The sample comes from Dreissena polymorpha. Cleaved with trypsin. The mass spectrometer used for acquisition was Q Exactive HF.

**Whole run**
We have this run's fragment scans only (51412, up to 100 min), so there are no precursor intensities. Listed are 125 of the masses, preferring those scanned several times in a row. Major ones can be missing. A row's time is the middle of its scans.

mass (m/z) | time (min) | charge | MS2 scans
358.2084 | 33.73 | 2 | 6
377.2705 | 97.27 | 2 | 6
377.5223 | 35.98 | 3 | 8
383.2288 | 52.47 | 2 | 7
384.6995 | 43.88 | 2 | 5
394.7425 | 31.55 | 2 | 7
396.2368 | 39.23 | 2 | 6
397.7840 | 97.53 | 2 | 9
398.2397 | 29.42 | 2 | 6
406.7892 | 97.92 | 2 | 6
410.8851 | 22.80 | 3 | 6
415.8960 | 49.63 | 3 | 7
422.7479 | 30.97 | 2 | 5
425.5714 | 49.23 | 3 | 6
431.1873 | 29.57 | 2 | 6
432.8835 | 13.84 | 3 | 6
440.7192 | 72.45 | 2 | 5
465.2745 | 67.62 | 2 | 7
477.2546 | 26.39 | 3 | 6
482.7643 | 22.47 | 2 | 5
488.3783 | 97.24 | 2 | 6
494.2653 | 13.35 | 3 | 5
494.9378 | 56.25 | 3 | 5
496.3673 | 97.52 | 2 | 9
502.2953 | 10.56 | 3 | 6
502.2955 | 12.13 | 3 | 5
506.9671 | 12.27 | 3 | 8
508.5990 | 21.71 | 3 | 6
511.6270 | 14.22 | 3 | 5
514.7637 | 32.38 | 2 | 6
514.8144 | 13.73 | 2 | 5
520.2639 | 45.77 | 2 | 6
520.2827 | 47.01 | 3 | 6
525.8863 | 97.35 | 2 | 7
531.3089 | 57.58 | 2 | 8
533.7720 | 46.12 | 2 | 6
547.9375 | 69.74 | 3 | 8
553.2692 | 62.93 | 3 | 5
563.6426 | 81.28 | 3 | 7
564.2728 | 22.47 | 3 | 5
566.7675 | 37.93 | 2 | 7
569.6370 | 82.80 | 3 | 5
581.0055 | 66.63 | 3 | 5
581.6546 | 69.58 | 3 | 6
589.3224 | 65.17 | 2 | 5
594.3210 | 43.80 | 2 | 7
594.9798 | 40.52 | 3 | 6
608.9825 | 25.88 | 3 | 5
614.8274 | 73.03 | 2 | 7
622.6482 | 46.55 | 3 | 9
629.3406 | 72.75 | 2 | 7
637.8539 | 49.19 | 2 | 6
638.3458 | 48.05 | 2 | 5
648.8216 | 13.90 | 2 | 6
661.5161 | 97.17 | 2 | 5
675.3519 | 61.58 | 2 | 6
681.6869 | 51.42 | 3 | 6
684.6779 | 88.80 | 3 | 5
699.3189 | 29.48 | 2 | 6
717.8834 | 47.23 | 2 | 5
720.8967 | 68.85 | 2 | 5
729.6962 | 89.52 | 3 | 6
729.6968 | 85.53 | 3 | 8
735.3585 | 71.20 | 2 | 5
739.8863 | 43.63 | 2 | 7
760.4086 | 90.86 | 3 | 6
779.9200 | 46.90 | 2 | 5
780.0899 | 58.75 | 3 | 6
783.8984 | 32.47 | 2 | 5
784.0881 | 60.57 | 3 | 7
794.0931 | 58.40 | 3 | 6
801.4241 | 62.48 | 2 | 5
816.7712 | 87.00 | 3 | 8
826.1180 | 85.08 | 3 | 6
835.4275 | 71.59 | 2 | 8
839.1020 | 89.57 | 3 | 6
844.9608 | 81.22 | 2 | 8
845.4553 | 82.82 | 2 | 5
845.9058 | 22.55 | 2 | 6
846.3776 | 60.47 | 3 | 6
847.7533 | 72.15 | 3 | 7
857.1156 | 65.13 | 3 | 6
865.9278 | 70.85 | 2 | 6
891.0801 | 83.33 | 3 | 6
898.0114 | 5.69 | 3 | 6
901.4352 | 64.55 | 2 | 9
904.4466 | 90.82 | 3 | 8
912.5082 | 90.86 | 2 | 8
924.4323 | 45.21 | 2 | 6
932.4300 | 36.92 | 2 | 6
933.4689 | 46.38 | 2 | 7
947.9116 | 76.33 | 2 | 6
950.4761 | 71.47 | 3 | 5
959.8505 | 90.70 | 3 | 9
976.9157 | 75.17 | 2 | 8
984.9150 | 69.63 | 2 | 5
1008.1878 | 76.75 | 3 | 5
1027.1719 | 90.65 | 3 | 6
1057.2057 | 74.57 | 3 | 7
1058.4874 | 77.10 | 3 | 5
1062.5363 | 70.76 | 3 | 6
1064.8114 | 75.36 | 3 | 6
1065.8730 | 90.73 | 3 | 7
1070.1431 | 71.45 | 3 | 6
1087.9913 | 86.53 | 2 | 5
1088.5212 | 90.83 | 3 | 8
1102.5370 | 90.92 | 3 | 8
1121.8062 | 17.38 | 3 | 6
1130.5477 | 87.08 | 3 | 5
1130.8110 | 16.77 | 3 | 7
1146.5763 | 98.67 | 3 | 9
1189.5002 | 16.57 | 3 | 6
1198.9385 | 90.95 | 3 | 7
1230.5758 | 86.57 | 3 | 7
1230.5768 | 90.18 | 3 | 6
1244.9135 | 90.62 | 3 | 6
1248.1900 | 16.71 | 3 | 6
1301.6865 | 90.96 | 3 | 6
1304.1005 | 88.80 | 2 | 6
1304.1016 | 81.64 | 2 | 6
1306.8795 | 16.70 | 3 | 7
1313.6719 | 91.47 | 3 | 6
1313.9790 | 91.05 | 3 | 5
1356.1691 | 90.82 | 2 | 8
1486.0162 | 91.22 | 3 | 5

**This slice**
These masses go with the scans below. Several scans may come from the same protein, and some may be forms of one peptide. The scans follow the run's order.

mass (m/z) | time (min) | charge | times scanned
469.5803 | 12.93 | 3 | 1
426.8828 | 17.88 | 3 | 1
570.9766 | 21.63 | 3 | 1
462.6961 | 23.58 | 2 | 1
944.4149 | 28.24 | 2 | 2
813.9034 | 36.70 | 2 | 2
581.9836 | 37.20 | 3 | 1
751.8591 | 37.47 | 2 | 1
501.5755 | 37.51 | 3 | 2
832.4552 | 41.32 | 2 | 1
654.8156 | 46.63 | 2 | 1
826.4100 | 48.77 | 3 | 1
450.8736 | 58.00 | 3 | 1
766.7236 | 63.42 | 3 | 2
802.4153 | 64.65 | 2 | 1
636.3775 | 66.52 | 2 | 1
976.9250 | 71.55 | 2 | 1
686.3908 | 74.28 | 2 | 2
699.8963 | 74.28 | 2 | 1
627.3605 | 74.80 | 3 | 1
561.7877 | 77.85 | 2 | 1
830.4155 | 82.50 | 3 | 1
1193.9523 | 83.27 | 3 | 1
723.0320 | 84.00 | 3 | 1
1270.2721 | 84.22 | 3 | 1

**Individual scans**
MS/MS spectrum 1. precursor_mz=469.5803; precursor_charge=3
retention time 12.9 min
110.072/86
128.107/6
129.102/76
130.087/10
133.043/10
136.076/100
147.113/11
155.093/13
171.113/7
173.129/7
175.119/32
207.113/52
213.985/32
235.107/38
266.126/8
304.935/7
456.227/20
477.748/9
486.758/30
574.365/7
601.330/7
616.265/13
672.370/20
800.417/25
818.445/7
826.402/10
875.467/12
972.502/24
Fragment annotation: 147.113 y1 | 574.365 y6 | 818.445 y8 | 875.467 y9 | 972.502 y10 | 486.758 y10 2+ | 235.107 b2 | 129.102 y1-H2O | 130.087 y1-NH3 | 800.417 y8-H2O | 477.748 y10-H2O 2+ | 207.113 a2 | 171.113 internal-AV | 136.076 imm Y
Candidate: YAVTPGDEGGGKKK (probable, 90%)

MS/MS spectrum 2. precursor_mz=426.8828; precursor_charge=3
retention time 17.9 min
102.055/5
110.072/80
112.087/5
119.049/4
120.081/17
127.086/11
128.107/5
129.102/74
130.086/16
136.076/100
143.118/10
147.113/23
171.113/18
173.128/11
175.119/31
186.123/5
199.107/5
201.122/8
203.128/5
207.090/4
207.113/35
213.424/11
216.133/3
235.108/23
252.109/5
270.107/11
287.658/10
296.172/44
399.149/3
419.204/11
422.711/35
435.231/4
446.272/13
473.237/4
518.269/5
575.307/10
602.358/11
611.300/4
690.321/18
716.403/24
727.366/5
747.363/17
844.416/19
Compared with scan 1, this peptide measures about 128.09 Da lighter. The peaks in common include that scan's b2 and y1. Shifted by that mass, divided by the ion's charge: that scan's y6 to 446.272 (y5 here), y9 to 747.363 (y8 here), y10 to 844.416 (y9 here), y10 2+ to 422.711 (y9 2+ here).
Fragment annotation: 147.113 y1 | 446.272 y5 | 747.363 y8 | 844.416 y9 | 422.711 y9 2+ | 473.237 y10 2+ | 235.108 b2 | 129.102 y1-H2O | 130.086 y1-NH3 | 207.113 a2 | 270.107 internal-PGD | 399.149 internal-PGDE | 102.055 imm E | 136.076 imm Y
Candidate: YAVTPGDEGGGKK (confident, 99%)

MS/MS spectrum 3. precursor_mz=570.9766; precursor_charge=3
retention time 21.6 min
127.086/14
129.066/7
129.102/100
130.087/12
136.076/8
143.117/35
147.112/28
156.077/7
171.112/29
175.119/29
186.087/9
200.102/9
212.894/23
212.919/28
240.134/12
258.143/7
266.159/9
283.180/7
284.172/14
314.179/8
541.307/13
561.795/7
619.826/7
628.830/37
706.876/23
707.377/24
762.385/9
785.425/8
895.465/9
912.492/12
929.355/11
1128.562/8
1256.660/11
Fragment annotation: 147.112 y1 | 284.172 y2 | 541.307 y5 | 912.492 y8 | 1256.660 y12 | 628.830 y12 2+ | 706.876 y14 2+ | 171.112 b2 | 129.102 y1-H2O | 130.087 y1-NH3 | 266.159 y2-H2O | 895.465 y8-NH3 | 619.826 y12-H2O 2+ | 762.385 y15-NH3 2+ | 143.117 a2 | 186.087 internal-QG | 200.102 internal-AQ | 240.134 internal-GSI-H2O | 258.143 internal-GSI | 707.377 y14 2+ M+1
Candidate: VAQGVSGSIQDKGSIHK (probable, 90%)

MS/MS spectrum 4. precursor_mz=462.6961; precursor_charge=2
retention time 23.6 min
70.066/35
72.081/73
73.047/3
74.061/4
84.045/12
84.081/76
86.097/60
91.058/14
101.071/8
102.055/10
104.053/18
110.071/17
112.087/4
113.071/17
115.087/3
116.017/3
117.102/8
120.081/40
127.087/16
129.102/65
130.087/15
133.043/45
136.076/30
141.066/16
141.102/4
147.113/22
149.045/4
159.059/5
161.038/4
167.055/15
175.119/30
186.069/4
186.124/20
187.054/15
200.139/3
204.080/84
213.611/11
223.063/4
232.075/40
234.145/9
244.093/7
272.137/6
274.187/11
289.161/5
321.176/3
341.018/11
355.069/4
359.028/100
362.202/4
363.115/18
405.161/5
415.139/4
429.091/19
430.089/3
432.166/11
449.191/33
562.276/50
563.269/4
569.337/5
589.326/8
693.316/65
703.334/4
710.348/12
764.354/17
Fragment annotation: 175.119 y1 | 289.161 y2 | 449.191 y3 | 562.276 y4 | 693.316 y5 | 764.354 y6 | 232.075 b2 | 363.115 b3 | 272.137 y2-NH3 | 432.166 y3-NH3 | 133.043 a1 | 204.080 a2 | 405.161 internal-MLC(cam) | 86.097 imm L/I | 104.053 imm M | 112.087 imm R-NH3
Candidate: C(cam)AMLC(cam)NR (confident, 99%)

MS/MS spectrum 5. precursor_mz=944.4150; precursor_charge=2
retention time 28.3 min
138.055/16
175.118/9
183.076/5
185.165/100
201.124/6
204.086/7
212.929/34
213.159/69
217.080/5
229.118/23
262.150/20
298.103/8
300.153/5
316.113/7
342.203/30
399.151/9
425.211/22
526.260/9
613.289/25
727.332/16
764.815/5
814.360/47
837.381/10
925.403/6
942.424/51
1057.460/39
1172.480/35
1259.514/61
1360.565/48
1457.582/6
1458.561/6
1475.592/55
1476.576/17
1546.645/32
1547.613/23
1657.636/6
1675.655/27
Fragment annotation: 175.118 y1 | 262.150 y2 | 425.211 y3 | 526.260 y4 | 613.289 y5 | 727.332 y6 | 814.360 y7 | 942.424 y8 | 1057.460 y9 | 1172.480 y10 | 1259.514 y11 | 1360.565 y12 | 1475.592 y13 | 1546.645 y14 | 1675.655 y15 | 213.159 b2 | 342.203 b3 | 925.403 y8-NH3 | 1457.582 y13-H2O | 1458.561 y13-NH3 | 764.815 y14-H2O 2+ | 1657.636 y15-H2O | 185.165 a2 | 201.124 internal-VE-CO | 217.080 internal-DT | 229.118 internal-VE | 298.103 internal-EAD-H2O | 300.153 internal-VEA | 316.113 internal-EAD
Candidate: IVEADTSDDQSNSTYSR (confident, 99%)

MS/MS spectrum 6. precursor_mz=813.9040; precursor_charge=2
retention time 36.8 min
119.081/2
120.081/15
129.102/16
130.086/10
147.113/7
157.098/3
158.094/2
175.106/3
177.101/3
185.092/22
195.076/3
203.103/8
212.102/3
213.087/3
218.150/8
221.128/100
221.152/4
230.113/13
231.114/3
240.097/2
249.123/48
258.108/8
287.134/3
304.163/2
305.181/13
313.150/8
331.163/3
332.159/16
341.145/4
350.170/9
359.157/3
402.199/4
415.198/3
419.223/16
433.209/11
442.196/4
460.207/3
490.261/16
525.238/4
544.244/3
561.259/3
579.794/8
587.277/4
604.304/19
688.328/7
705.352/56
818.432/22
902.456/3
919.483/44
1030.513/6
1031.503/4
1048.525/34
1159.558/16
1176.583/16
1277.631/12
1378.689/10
Fragment annotation: 147.113 y1 | 218.150 y2 | 305.181 y3 | 419.223 y4 | 490.261 y5 | 604.304 y6 | 705.352 y7 | 818.432 y8 | 919.483 y9 | 1048.525 y10 | 1176.583 y11 | 1277.631 y12 | 1378.689 y13 | 249.123 b2 | 350.170 b3 | 129.102 y1-H2O | 130.086 y1-NH3 | 402.199 y4-NH3 | 587.277 y6-NH3 | 688.328 y7-NH3 | 902.456 y9-NH3 | 1030.513 y10-H2O | 1031.503 y10-NH3 | 1159.558 y11-NH3 | 579.794 y11-H2O 2+ | 231.114 b2-H2O | 332.159 b3-H2O | 433.209 b4-H2O | 221.128 a2 | 175.106 internal-TT-CO | 185.092 internal-TT-H2O | 203.103 internal-TT | 212.102 internal-TQ-H2O | 230.113 internal-TQ | 240.097 internal-QE-H2O | 258.108 internal-QE | 287.134 internal-TNA | 313.150 internal-TTQ-H2O | 331.163 internal-TTQ | 341.145 internal-TQE-H2O | 359.157 internal-TQE | 460.207 internal-TTQE | 120.081 imm F
Candidate: TFTTQETITNANSAK (confident, 99%)

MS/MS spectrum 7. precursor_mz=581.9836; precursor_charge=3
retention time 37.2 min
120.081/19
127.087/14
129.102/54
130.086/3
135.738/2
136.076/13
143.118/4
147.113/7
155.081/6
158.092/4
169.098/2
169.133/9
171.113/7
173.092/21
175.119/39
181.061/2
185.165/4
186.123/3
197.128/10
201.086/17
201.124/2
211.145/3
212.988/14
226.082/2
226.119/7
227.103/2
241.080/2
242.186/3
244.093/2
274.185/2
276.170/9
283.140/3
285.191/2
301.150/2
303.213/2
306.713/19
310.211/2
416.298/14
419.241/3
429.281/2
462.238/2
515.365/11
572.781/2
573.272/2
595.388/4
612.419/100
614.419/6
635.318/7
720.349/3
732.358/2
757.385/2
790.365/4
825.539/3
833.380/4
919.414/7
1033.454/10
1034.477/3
Fragment annotation: 175.119 y1 | 303.213 y2 | 416.298 y3 | 515.365 y4 | 612.419 y5 | 306.713 y5 2+ | 201.086 b2 | 790.365 b7 | 919.414 b8 | 1033.454 b9 | 158.092 y1-NH3 | 595.388 y5-NH3 | 173.092 a2 | 169.133 internal-VP-CO | 197.128 internal-VP | 242.186 internal-LK | 244.093 internal-DQ | 276.170 internal-FK | 310.211 internal-PVL | 120.081 imm F
Candidate: AEFKADQENVPVLKR (confident, 99%)

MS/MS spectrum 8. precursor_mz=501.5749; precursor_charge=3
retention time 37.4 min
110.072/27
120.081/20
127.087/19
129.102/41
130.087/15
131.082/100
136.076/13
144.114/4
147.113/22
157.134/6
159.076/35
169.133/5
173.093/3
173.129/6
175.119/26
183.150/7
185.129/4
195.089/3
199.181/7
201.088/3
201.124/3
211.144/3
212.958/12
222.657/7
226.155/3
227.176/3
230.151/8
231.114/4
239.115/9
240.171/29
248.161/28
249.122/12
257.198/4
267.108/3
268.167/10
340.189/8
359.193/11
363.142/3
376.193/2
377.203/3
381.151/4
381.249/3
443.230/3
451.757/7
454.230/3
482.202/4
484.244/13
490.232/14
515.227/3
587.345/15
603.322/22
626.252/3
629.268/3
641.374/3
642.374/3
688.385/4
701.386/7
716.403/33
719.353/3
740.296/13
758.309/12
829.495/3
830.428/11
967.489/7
Fragment annotation: 147.113 y1 | 248.161 y2 | 377.203 y3 | 587.345 y5 | 701.386 y6 | 830.428 y7 | 967.489 y8 | 484.244 y8 2+ | 159.076 b2 | 129.102 y1-H2O | 130.087 y1-NH3 | 230.151 y2-H2O | 359.193 y3-H2O | 131.082 a2 | 173.093 internal-AE-CO | 183.150 internal-PL-CO | 201.088 internal-AE | 211.144 internal-PL | 231.114 internal-FT-H2O | 239.115 internal-TH | 249.122 internal-FT | 267.108 internal-HE | 340.189 internal-PLE | 363.142 internal-HEN-H2O | 381.151 internal-HEN | 454.230 internal-ENPL | 482.202 internal-THEN | 515.227 internal-EFTH | 110.072 imm H | 120.081 imm F
Candidate: SAEFTHENPLETK (confident, 99%)

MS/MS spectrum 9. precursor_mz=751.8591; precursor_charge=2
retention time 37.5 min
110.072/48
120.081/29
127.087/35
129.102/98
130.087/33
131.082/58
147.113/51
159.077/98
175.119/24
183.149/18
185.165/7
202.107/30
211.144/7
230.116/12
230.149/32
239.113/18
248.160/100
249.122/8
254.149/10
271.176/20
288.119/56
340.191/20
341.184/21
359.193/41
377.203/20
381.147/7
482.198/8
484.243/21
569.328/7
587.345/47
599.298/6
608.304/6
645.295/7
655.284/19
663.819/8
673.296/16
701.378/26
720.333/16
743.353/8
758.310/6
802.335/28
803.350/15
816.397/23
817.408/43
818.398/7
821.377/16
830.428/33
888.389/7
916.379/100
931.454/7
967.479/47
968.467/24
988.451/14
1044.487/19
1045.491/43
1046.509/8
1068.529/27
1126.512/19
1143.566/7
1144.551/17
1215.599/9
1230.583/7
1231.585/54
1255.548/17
The same neutral mass as scan 8, at another charge and at about the same time. Shared peaks include that scan's y1, y2, y3, y5, y6, y7, y8 and y8 2+.
Fragment annotation: 147.113 y1 | 248.160 y2 | 377.203 y3 | 587.345 y5 | 701.378 y6 | 830.428 y7 | 967.479 y8 | 484.243 y8 2+ | 1068.529 y9 | 1215.599 y10 | 608.304 y10 2+ | 159.077 b2 | 288.119 b3 | 673.296 b6 | 802.335 b7 | 916.379 b8 | 1126.512 b10 | 1255.548 b11 | 129.102 y1-H2O | 130.087 y1-NH3 | 230.149 y2-H2O | 359.193 y3-H2O | 569.328 y5-H2O | 599.298 y10-H2O 2+ | 663.819 y11-H2O 2+ | 655.284 b6-H2O | 131.082 a2 | 645.295 a6 | 888.389 a8 | 743.353 prec-NH3 2+ | 183.149 internal-PL-CO | 211.144 internal-PL | 239.113 internal-TH | 249.122 internal-FT | 482.198 internal-THEN | 110.072 imm H | 120.081 imm F
Candidate: SAEFTHENPLETK (confident, 99%)

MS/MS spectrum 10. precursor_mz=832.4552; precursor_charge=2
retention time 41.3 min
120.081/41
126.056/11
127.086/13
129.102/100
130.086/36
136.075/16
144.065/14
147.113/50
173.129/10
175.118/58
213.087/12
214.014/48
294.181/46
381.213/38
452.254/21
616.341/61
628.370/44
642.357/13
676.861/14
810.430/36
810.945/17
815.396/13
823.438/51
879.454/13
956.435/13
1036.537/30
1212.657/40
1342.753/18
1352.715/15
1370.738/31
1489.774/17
Fragment annotation: 147.113 y1 | 294.181 y2 | 381.213 y3 | 452.254 y4 | 1036.537 y10 | 144.065 b1 | 628.370 b5 | 1212.657 b11 | 642.357 b12 2+ | 1370.738 b13 | 129.102 y1-H2O | 130.086 y1-NH3 | 213.087 b2-H2O | 1352.715 b13-H2O | 676.861 b13-H2O 2+ | 823.438 prec-H2O 2+ | 120.081 imm F
Candidate: (ac)-TSIKRPGLTSEASFK (probable, 90%)

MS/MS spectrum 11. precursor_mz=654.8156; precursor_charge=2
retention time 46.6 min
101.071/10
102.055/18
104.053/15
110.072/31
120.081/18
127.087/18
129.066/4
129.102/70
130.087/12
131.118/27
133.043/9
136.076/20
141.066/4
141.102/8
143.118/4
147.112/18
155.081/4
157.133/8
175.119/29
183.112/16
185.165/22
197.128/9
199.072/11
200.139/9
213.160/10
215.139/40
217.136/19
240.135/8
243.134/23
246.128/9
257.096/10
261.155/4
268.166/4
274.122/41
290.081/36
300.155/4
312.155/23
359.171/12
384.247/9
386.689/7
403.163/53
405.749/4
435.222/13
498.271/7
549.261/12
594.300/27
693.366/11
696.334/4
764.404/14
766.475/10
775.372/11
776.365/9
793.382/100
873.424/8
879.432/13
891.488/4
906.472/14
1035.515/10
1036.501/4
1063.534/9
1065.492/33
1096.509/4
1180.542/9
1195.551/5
Fragment annotation: 147.112 y1 | 261.155 y2 | 435.222 y4 | 549.261 y5 | 696.334 y6 | 793.382 y7 | 906.472 y8 | 1035.515 y9 | 1195.551 y10 | 274.122 b2 | 403.163 b3 | 129.102 y1-H2O | 130.087 y1-NH3 | 775.372 y7-H2O | 776.365 y7-NH3 | 246.128 a2 | 359.171 internal-PFN | 102.055 imm E | 120.081 imm F | 133.043 imm C(cam)
Candidate: IC(cam)EIPFNSSNK (confident, 99%)

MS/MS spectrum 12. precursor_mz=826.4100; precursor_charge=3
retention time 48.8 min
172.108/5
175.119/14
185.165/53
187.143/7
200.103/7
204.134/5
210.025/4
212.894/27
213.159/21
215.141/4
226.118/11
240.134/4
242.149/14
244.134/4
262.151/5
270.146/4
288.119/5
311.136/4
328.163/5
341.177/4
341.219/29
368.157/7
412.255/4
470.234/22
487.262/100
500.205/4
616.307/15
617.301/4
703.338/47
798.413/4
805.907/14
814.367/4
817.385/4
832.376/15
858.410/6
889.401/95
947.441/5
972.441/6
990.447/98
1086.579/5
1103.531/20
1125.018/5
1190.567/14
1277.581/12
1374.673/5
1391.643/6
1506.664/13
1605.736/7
Fragment annotation: 175.119 y1 | 262.151 y2 | 487.262 y4 | 244.134 y4 2+ | 616.307 y5 | 703.338 y6 | 832.376 y7 | 889.401 y8 | 990.447 y9 | 1103.531 y10 | 1190.567 y11 | 1391.643 y13 | 1506.664 y14 | 1605.736 y15 | 213.159 b2 | 341.219 b3 | 412.255 b4 | 470.234 y4-NH3 | 814.367 y7-H2O | 972.441 y9-H2O | 858.410 y16-H2O 2+ | 185.165 a2 | 172.108 internal-QA-CO | 187.143 internal-LT-CO | 200.103 internal-QA | 215.141 internal-LT | 226.118 internal-PQ | 242.149 internal-IQ | 288.119 internal-TGE | 328.163 internal-QAQ
Candidate: VIQAQGFKVDNSSLTGESEPQSR (probable, 90%)

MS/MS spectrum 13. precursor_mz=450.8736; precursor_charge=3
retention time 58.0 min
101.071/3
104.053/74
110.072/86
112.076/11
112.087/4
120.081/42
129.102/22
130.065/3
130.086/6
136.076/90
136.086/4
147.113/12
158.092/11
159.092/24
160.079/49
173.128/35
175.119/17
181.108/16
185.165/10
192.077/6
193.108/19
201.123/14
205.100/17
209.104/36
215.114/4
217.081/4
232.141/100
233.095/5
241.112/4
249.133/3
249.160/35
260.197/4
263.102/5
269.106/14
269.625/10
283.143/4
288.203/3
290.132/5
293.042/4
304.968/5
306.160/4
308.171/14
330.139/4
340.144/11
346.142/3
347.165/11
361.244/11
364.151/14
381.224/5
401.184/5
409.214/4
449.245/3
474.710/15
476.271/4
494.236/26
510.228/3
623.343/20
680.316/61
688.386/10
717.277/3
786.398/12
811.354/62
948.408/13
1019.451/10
Fragment annotation: 175.119 y1 | 232.141 y2 | 347.165 y3 | 494.236 y4 | 680.316 y5 | 811.354 y6 | 948.408 y7 | 474.710 y7 2+ | 1019.451 y8 | 510.228 y8 2+ | 233.095 b2 | 158.092 y1-NH3 | 215.114 y2-NH3 | 330.139 y3-NH3 | 205.100 a2 | 173.128 internal-TV-CO | 181.108 internal-AH-CO | 201.123 internal-TV | 209.104 internal-AH | 241.112 internal-HM-CO | 263.102 internal-FD | 269.106 internal-HM | 308.171 internal-VAH | 340.144 internal-AHM | 104.053 imm M | 110.072 imm H | 112.087 imm R-NH3 | 120.081 imm F | 159.092 imm W
Candidate: MTVAHMWFDGR (confident, 99%)

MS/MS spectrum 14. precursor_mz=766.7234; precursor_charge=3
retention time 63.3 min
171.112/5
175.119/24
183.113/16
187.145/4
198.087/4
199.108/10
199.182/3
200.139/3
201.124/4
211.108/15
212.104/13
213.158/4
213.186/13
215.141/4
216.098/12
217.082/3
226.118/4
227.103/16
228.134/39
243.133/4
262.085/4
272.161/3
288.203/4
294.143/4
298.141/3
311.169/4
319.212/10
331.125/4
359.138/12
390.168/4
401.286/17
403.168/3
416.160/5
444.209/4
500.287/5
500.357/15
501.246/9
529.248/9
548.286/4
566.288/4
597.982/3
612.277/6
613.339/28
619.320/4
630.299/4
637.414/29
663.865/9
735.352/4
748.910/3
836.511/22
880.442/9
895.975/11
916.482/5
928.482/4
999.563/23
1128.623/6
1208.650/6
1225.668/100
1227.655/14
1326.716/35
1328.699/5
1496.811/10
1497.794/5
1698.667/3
Fragment annotation: 175.119 y1 | 288.203 y2 | 401.286 y3 | 500.357 y4 | 637.414 y5 | 319.212 y5 2+ | 836.511 y7 | 999.563 y8 | 500.287 y8 2+ | 1128.623 y9 | 1225.668 y10 | 613.339 y10 2+ | 1326.716 y11 | 663.865 y11 2+ | 1496.811 y13 | 748.910 y13 2+ | 228.134 b2 | 444.209 b4 | 1208.650 y10-NH3 | 211.108 b2-NH3 | 311.169 b3-H2O | 200.139 a2 | 171.112 internal-GL | 187.145 internal-LT-CO | 198.087 internal-NT-H2O | 199.108 internal-TP | 212.104 internal-PN | 213.158 internal-VL | 215.141 internal-LT | 216.098 internal-NT | 217.082 internal-TD | 227.103 internal-PE | 262.085 internal-NM(ox) | 272.161 internal-GLT | 331.125 internal-NTD | 359.138 internal-PNM(ox) | 390.168 internal-PEY | 416.160 internal-PNM(ox)G | 529.248 internal-PNM(ox)GL
Candidate: LNTDPNM(ox)GLTPEYAQHVLLR (confident, 99%)

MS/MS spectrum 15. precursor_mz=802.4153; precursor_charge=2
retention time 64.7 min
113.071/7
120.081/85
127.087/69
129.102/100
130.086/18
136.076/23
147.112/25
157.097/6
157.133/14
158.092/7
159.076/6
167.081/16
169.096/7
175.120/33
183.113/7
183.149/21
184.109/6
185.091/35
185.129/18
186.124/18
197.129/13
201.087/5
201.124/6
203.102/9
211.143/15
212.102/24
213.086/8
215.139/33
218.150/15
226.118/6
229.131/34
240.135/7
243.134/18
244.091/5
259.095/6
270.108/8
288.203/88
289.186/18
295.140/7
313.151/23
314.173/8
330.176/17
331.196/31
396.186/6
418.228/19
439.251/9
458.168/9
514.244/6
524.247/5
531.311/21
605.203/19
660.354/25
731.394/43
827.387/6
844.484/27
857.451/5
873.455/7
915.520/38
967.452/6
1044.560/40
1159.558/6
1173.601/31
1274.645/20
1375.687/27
Fragment annotation: 147.112 y1 | 218.150 y2 | 289.186 y3 | 418.228 y4 | 531.311 y5 | 660.354 y6 | 731.394 y7 | 186.124 b2 | 129.102 y1-H2O | 130.086 y1-NH3 | 201.124 y2-NH3 | 169.096 b2-NH3
Candidate: GKTTEEARAELEAAK (confident, 98%)

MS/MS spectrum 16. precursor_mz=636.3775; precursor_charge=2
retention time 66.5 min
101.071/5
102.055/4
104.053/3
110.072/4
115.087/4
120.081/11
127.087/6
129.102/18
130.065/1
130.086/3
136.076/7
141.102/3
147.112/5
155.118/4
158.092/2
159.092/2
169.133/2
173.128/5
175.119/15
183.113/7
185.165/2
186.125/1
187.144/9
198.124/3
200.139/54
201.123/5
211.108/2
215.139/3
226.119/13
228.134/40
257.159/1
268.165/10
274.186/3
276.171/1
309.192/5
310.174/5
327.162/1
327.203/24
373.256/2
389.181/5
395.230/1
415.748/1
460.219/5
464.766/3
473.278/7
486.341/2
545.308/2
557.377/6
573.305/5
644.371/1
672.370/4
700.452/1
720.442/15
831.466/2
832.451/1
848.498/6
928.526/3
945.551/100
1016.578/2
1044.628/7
Fragment annotation: 175.119 y1 | 274.186 y2 | 373.256 y3 | 486.341 y4 | 557.377 y5 | 720.442 y6 | 848.498 y7 | 945.551 y8 | 473.278 y8 2+ | 1044.628 y9 | 228.134 b2 | 327.203 b3 | 158.092 y1-NH3 | 257.159 y2-NH3 | 831.466 y7-NH3 | 928.526 y8-NH3 | 464.766 y8-NH3 2+ | 211.108 b2-NH3 | 309.192 b3-H2O | 310.174 b3-NH3 | 200.139 a2 | 198.124 internal-PQ-CO | 226.119 internal-PQ | 389.181 internal-PQY | 460.219 internal-PQYA | 573.305 internal-PQYAL | 672.370 internal-PQYALV | 101.071 imm Q | 136.076 imm Y
Candidate: NLVPQYALVVR (confident, 99%)

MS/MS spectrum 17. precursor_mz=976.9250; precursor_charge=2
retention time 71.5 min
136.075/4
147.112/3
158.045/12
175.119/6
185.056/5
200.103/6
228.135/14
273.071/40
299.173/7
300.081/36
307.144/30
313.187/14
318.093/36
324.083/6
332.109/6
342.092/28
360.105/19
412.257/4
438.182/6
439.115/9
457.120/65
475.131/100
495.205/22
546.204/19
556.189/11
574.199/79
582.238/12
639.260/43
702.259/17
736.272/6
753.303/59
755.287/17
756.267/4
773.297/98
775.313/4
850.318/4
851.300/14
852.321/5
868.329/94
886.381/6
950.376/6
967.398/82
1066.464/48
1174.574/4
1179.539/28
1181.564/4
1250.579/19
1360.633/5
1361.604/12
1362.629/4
Fragment annotation: 147.112 y1 | 307.144 y2 | 438.182 y3 | 495.205 y4 | 582.238 y5 | 639.260 y6 | 753.303 y7 | 868.329 y8 | 967.398 y9 | 1066.464 y10 | 1179.539 y11 | 318.093 b3 | 736.272 y7-NH3 | 850.318 y8-H2O | 851.300 y8-NH3 | 950.376 y9-NH3 | 300.081 b3-H2O
Candidate: DDSDFPPIVVDNGSGMC(cam)K (likely, 75%)

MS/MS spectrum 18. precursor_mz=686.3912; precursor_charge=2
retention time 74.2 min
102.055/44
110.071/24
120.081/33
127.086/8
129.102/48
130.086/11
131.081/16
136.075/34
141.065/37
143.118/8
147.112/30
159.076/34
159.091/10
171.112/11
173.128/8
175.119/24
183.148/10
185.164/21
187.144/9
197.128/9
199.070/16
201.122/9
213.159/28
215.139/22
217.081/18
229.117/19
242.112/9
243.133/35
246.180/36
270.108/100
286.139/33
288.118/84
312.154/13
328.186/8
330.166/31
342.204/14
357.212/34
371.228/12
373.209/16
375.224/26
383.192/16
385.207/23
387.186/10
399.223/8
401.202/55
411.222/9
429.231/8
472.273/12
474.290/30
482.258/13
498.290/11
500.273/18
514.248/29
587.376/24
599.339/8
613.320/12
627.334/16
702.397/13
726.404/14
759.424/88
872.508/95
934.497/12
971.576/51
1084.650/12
Fragment annotation: 147.112 y1 | 246.180 y2 | 375.224 y3 | 474.290 y4 | 587.376 y5 | 702.397 y6 | 759.424 y7 | 872.508 y8 | 971.576 y9 | 1084.650 y10 | 159.076 b2 | 288.118 b3 | 401.202 b4 | 500.273 b5 | 129.102 y1-H2O | 130.086 y1-NH3 | 357.212 y3-H2O | 141.065 b2-H2O | 270.108 b3-H2O | 383.192 b4-H2O | 482.258 b5-H2O | 131.081 a2 | 373.209 a4 | 472.273 a5 | 143.118 internal-LG-CO | 171.112 internal-LG | 185.164 internal-LV-CO | 199.070 internal-SE-H2O | 201.122 internal-DI-CO | 213.159 internal-LV | 215.139 internal-EL-CO | 217.081 internal-SE | 229.117 internal-DI | 243.133 internal-EL | 286.139 internal-LGD | 312.154 internal-SEL-H2O | 328.186 internal-DIV | 330.166 internal-SEL | 342.204 internal-ELV | 385.207 internal-VLGD | 399.223 internal-LGDI | 429.231 internal-SELV | 102.055 imm E
Candidate: ASELVLGDIVEVK (confident, 99%)

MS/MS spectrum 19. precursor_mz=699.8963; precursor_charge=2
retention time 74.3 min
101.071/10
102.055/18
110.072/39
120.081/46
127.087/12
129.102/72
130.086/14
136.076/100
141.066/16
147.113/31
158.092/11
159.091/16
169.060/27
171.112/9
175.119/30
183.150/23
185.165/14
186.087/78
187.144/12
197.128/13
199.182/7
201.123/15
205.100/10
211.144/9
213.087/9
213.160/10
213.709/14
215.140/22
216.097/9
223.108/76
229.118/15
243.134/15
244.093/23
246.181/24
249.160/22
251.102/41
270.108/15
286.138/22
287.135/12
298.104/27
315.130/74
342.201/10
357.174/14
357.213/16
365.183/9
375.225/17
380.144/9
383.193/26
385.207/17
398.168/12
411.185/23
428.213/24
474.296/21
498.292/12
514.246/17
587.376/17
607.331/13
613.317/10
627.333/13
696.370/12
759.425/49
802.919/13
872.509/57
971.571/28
Fragment annotation: 147.113 y1 | 246.181 y2 | 375.225 y3 | 474.296 y4 | 587.376 y5 | 759.425 y7 | 872.509 y8 | 971.571 y9 | 186.087 b2 | 315.130 b3 | 428.213 b4 | 129.102 y1-H2O | 130.086 y1-NH3 | 357.213 y3-H2O | 169.060 b2-NH3 | 298.104 b3-NH3 | 411.185 b4-NH3 | 158.092 a2 | 287.135 a3 | 286.138 internal-LGD | 342.201 internal-ELV | 357.174 internal-NEL | 385.207 internal-VLGD | 102.055 imm E
Candidate: ANELVLGDIVEVK (confident, 99%)

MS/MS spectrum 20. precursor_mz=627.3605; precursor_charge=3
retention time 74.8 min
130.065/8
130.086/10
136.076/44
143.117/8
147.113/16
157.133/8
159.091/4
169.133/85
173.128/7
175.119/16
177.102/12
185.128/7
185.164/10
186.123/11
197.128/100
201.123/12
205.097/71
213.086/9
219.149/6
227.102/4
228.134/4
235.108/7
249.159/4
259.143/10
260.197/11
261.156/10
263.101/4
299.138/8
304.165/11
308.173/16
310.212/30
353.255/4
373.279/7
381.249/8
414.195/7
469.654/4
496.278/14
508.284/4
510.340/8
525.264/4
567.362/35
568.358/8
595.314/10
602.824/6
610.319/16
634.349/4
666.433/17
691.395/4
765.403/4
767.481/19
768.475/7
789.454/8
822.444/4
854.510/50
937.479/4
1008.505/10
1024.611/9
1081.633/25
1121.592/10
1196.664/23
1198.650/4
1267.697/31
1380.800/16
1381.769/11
Fragment annotation: 147.113 y1 | 260.197 y2 | 373.279 y3 | 510.340 y4 | 567.362 y5 | 666.433 y6 | 767.481 y7 | 854.510 y8 | 1024.611 y10 | 1081.633 y11 | 1196.664 y12 | 1267.697 y13 | 634.349 y13 2+ | 1380.800 y14 | 205.097 b2 | 304.165 b3 | 130.086 y1-NH3 | 177.102 a2 | 228.134 internal-GGI | 308.173 internal-GHI | 310.212 internal-PVI | 381.249 internal-PVIA | 496.278 internal-PVIAD
Candidate: FGVPVIADGGISTVGHIIK (confident, 99%)

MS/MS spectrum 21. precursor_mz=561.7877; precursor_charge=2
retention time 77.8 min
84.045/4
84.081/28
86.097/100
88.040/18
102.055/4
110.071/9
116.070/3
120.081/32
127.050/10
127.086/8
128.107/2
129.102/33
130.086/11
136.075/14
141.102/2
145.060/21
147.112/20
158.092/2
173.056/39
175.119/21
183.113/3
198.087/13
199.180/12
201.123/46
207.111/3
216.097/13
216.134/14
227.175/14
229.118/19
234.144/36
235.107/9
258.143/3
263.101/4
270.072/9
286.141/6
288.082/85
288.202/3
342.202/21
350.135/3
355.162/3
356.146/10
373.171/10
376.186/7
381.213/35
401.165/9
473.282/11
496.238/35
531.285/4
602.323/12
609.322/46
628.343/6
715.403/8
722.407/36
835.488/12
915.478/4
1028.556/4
Fragment annotation: 147.112 y1 | 234.144 y2 | 381.213 y3 | 496.238 y4 | 609.322 y5 | 722.407 y6 | 835.488 y7 | 173.056 b2 | 288.082 b3 | 401.165 b4 | 129.102 y1-H2O | 130.086 y1-NH3 | 216.134 y2-H2O | 270.072 b3-H2O | 88.040 a1 | 145.060 a2 | 373.171 a4 | 199.180 internal-LL-CO | 201.123 internal-DL-CO | 207.111 internal-FS-CO | 227.175 internal-LL | 229.118 internal-DL | 235.107 internal-FS | 263.101 internal-DF | 286.141 internal-GDL | 342.202 internal-DLL | 350.135 internal-DFS | 376.186 internal-LDF | 84.081 imm K-NH3 | 86.097 imm L/I | 120.081 imm F
Candidate: DGDLLLDFSK (confident, 99%)

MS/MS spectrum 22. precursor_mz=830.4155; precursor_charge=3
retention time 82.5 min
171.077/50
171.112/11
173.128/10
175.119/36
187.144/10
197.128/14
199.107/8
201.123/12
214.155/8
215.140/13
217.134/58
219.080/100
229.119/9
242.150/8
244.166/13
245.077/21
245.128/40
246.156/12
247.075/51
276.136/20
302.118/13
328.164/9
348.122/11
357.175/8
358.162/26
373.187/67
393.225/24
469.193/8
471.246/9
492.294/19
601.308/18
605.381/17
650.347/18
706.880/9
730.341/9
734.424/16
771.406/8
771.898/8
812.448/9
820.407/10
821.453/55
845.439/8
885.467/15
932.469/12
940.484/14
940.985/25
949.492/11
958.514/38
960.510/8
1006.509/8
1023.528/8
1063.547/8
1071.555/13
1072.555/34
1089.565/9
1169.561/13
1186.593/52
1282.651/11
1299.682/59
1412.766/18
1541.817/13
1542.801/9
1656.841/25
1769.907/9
Fragment annotation: 175.119 y1 | 246.156 y2 | 393.225 y3 | 492.294 y4 | 605.381 y5 | 734.424 y6 | 821.453 y7 | 958.514 y8 | 1072.555 y9 | 1186.593 y10 | 1299.682 y11 | 650.347 y11 2+ | 1412.766 y12 | 706.880 y12 2+ | 1541.817 y13 | 771.406 y13 2+ | 1656.841 y14 | 1769.907 y15 | 885.467 y15 2+ | 949.492 y16 2+ | 1071.555 y18 2+ | 247.075 b2 | 348.122 b3 | 471.246 y8-NH3 2+ | 1169.561 y10-NH3 | 1282.651 y11-NH3 | 820.407 y14-NH3 2+ | 940.985 y16-NH3 2+ | 219.080 a2 | 171.112 internal-TP-CO | 199.107 internal-TP | 201.123 internal-ID-CO | 214.155 internal-QI-CO | 217.134 internal-PF-CO | 229.119 internal-ID | 242.150 internal-QI | 245.077 internal-DE | 245.128 internal-PF | 276.136 internal-FQ | 357.175 internal-QID | 358.162 internal-IDE | 373.187 internal-PFQ | 730.341 internal-PFQIDE
Candidate: DMTPFQIDEILNNHSEIVFAR (probable, 90%)

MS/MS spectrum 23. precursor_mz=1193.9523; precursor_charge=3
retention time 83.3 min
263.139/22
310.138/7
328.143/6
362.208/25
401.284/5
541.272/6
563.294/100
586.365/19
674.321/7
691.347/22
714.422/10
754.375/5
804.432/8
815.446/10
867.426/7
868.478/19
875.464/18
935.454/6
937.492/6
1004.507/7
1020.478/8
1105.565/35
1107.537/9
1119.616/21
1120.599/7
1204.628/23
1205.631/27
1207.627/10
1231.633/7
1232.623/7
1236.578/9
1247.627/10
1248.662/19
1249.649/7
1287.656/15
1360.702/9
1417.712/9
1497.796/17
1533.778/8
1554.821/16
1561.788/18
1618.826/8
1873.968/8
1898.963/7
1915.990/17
Fragment annotation: 563.294 y4 | 691.347 y5 | 804.432 y6 | 875.464 y7 | 1004.507 y8 | 1105.565 y9 | 1204.628 y10 | 1561.788 y13 | 1618.826 y14 | 935.454 b9 | 1247.627 b12 | 1360.702 b13 | 1417.712 b14 | 1287.656 b26 2+ | 1497.796 y13-CH4SO | 1554.821 y14-CH4SO | 1915.990 y17-H2O | 674.321 b7-H2O | 1205.631 y10 M+1
Candidate: GFSGETIKDVVNIGIGGSDLGPLM(ox)VTEALQPYQR via the M+2 peak (probable, 85%)

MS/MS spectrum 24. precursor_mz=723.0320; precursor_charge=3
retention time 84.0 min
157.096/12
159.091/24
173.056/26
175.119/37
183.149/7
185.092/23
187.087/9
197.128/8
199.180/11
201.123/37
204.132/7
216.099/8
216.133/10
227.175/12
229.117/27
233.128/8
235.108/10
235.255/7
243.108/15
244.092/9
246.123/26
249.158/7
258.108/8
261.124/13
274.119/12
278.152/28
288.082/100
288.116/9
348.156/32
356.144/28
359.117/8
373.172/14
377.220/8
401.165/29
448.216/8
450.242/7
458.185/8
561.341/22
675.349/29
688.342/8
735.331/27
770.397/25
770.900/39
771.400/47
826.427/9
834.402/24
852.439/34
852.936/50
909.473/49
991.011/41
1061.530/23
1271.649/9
Fragment annotation: 278.152 y2 | 377.220 y3 | 735.331 y6 | 834.402 y7 | 1061.530 y9 | 826.427 y14 2+ | 173.056 b2 | 288.082 b3 | 401.165 b4 | 261.124 y2-NH3 | 373.172 a4 | 359.117 internal-NED | 458.185 internal-VNED
Candidate: DGDLLLDFSKNLVNEDVMK via the M+2 peak (confident, 99%)

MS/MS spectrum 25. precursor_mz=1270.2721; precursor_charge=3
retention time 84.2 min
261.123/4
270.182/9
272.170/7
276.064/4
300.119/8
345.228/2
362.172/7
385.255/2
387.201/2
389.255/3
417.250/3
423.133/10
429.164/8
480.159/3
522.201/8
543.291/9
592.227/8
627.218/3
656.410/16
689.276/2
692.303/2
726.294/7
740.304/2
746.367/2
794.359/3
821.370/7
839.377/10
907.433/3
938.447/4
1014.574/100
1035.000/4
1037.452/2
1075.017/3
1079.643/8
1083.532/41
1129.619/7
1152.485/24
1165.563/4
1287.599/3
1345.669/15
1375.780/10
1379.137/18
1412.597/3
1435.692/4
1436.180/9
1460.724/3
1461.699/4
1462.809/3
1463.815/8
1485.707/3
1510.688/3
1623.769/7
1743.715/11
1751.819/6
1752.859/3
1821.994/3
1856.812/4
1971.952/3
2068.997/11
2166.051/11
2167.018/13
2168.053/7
Fragment annotation: 345.228 y3 | 656.410 y6 | 1014.574 y9 | 1345.669 y12 | 1623.769 y14 | 1971.952 y17 | 2068.997 y18 | 1035.000 y18 2+ | 2166.051 y19 | 1083.532 y19 2+ | 1379.137 y24 2+ | 1435.692 y25 2+ | 270.182 b3 | 417.250 b4 | 692.303 b6 | 839.377 b7 | 938.447 b8 | 1075.017 y19-NH3 2+ | 821.370 b7-H2O | 2167.018 b19-H2O | 1751.819 b31-H2O 2+ | 389.255 a4 | 261.123 internal-YP | 276.064 internal-C(cam)D | 300.119 internal-PSD | 362.172 internal-DFV | 423.133 internal-FC(cam)D | 429.164 internal-PSDE | 480.159 internal-GFC(cam)D | 522.201 internal-C(cam)DFV | 543.291 internal-PPGYK | 592.227 internal-PSDEY | 689.276 internal-PSDEYP
Candidate: VLGFC(cam)DFVLPSDEYPPGYKYDSEDPNFPLTGLR via the M+1 peak (confident, 99%)

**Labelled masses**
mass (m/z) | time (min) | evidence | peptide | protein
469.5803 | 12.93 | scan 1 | YAVTPGDEGGGKKK | Sodium/potassium-transporting ATPase subunit alpha (A0A9D3YSY5)
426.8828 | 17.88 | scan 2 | YAVTPGDEGGGKK | Sodium/potassium-transporting ATPase subunit alpha (A0A9D3YSY5)
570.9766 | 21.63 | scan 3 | VAQGVSGSIQDKGSIHK | IMP dehydrogenase/GMP reductase domain-containing protein (A0A9D4GLV9)
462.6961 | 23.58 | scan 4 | C(cam)AMLC(cam)NR | Sodium/potassium-transporting ATPase subunit alpha (A0A9D3YSY5)
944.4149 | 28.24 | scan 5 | IVEADTSDDQSNSTYSR | Sodium/potassium-transporting ATPase subunit alpha (A0A9D3YSY5)
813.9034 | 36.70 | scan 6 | TFTTQETITNANSAK | Glucose-6-phosphate isomerase (A0A9D4E2K9)
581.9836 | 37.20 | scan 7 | AEFKADQENVPVLKR | Sodium/potassium-transporting ATPase subunit alpha (A0A9D3YSY5)
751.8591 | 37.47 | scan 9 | SAEFTHENPLETK | Sodium/potassium-transporting ATPase subunit alpha (A0A9D3YSY5)
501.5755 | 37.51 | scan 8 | SAEFTHENPLETK | Sodium/potassium-transporting ATPase subunit alpha (A0A9D3YSY5)
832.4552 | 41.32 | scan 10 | (ac)-TSIKRPGLTSEASFK | Glucose-6-phosphate isomerase (A0A9D4E2K9)
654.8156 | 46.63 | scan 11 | IC(cam)EIPFNSSNK | Sodium/potassium-transporting ATPase subunit alpha (A0A9D3YSY5)
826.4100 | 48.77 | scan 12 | VIQAQGFKVDNSSLTGESEPQSR | Sodium/potassium-transporting ATPase subunit alpha (A0A9D3YSY5)
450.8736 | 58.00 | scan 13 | MTVAHMWFDGR | Sodium/potassium-transporting ATPase subunit alpha (A0A9D3YSY5)
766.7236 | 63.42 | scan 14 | LNTDPNM(ox)GLTPEYAQHVLLR | Sodium/potassium-transporting ATPase subunit alpha (A0A9D3YSY5)
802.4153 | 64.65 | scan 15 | GKTTEEARAELEAAK | Glucose-6-phosphate isomerase (A0A9D4E2K9)
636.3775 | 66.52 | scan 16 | NLVPQYALVVR | Sodium/potassium-transporting ATPase subunit alpha (A0A9D3YSY5)
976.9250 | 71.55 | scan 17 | DDSDFPPIVVDNGSGMC(cam)K (uncertain) | -
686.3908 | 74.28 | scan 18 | ASELVLGDIVEVK | Sodium/potassium-transporting ATPase subunit alpha (A0A9D3YSY5)
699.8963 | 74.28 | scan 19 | ANELVLGDIVEVK | a variant or close relative of Sodium/potassium-transporting ATPase subunit alpha (A0A9D3YSY5)
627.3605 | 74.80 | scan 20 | FGVPVIADGGISTVGHIIK | IMP dehydrogenase/GMP reductase domain-containing protein (A0A9D4GLV9)
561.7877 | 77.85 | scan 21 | DGDLLLDFSK | Glucose-6-phosphate isomerase (A0A9D4E2K9)
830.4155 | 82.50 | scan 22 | DMTPFQIDEILNNHSEIVFAR | Sodium/potassium-transporting ATPase subunit alpha (A0A9D3YSY5)
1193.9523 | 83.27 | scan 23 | GFSGETIKDVVNIGIGGSDLGPLM(ox)VTEALQPYQR via the M+2 peak | Glucose-6-phosphate isomerase (A0A9D4E2K9)
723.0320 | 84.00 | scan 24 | DGDLLLDFSKNLVNEDVMK via the M+2 peak | Glucose-6-phosphate isomerase (A0A9D4E2K9)
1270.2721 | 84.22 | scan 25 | VLGFC(cam)DFVLPSDEYPPGYKYDSEDPNFPLTGLR via the M+1 peak | Sodium/potassium-transporting ATPase subunit alpha (A0A9D3YSY5)

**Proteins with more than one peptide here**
- Scans 1, 2, 4, 5, 7, 8, 9, 11, 12, 13, 14, 16, 18, 19, 22 and 25: 15 peptides of Sodium/potassium-transporting ATPase subunit alpha (DPMN_079356, A0A9D3YSY5) or of its close relatives.
- Scans 3 and 20: 2 peptides of IMP dehydrogenase/GMP reductase domain-containing protein (DPMN_121150, A0A9D4GLV9). These scans cover residues 150-168 and 232-248 of its 307 residues.
- Scans 6, 10, 15, 21, 23 and 24: 6 peptides of Glucose-6-phosphate isomerase (DPMN_173383, A0A9D4E2K9). These scans cover residues 2-16, 53-71, 148-181, 216-230 and 444-458 of its 559 residues.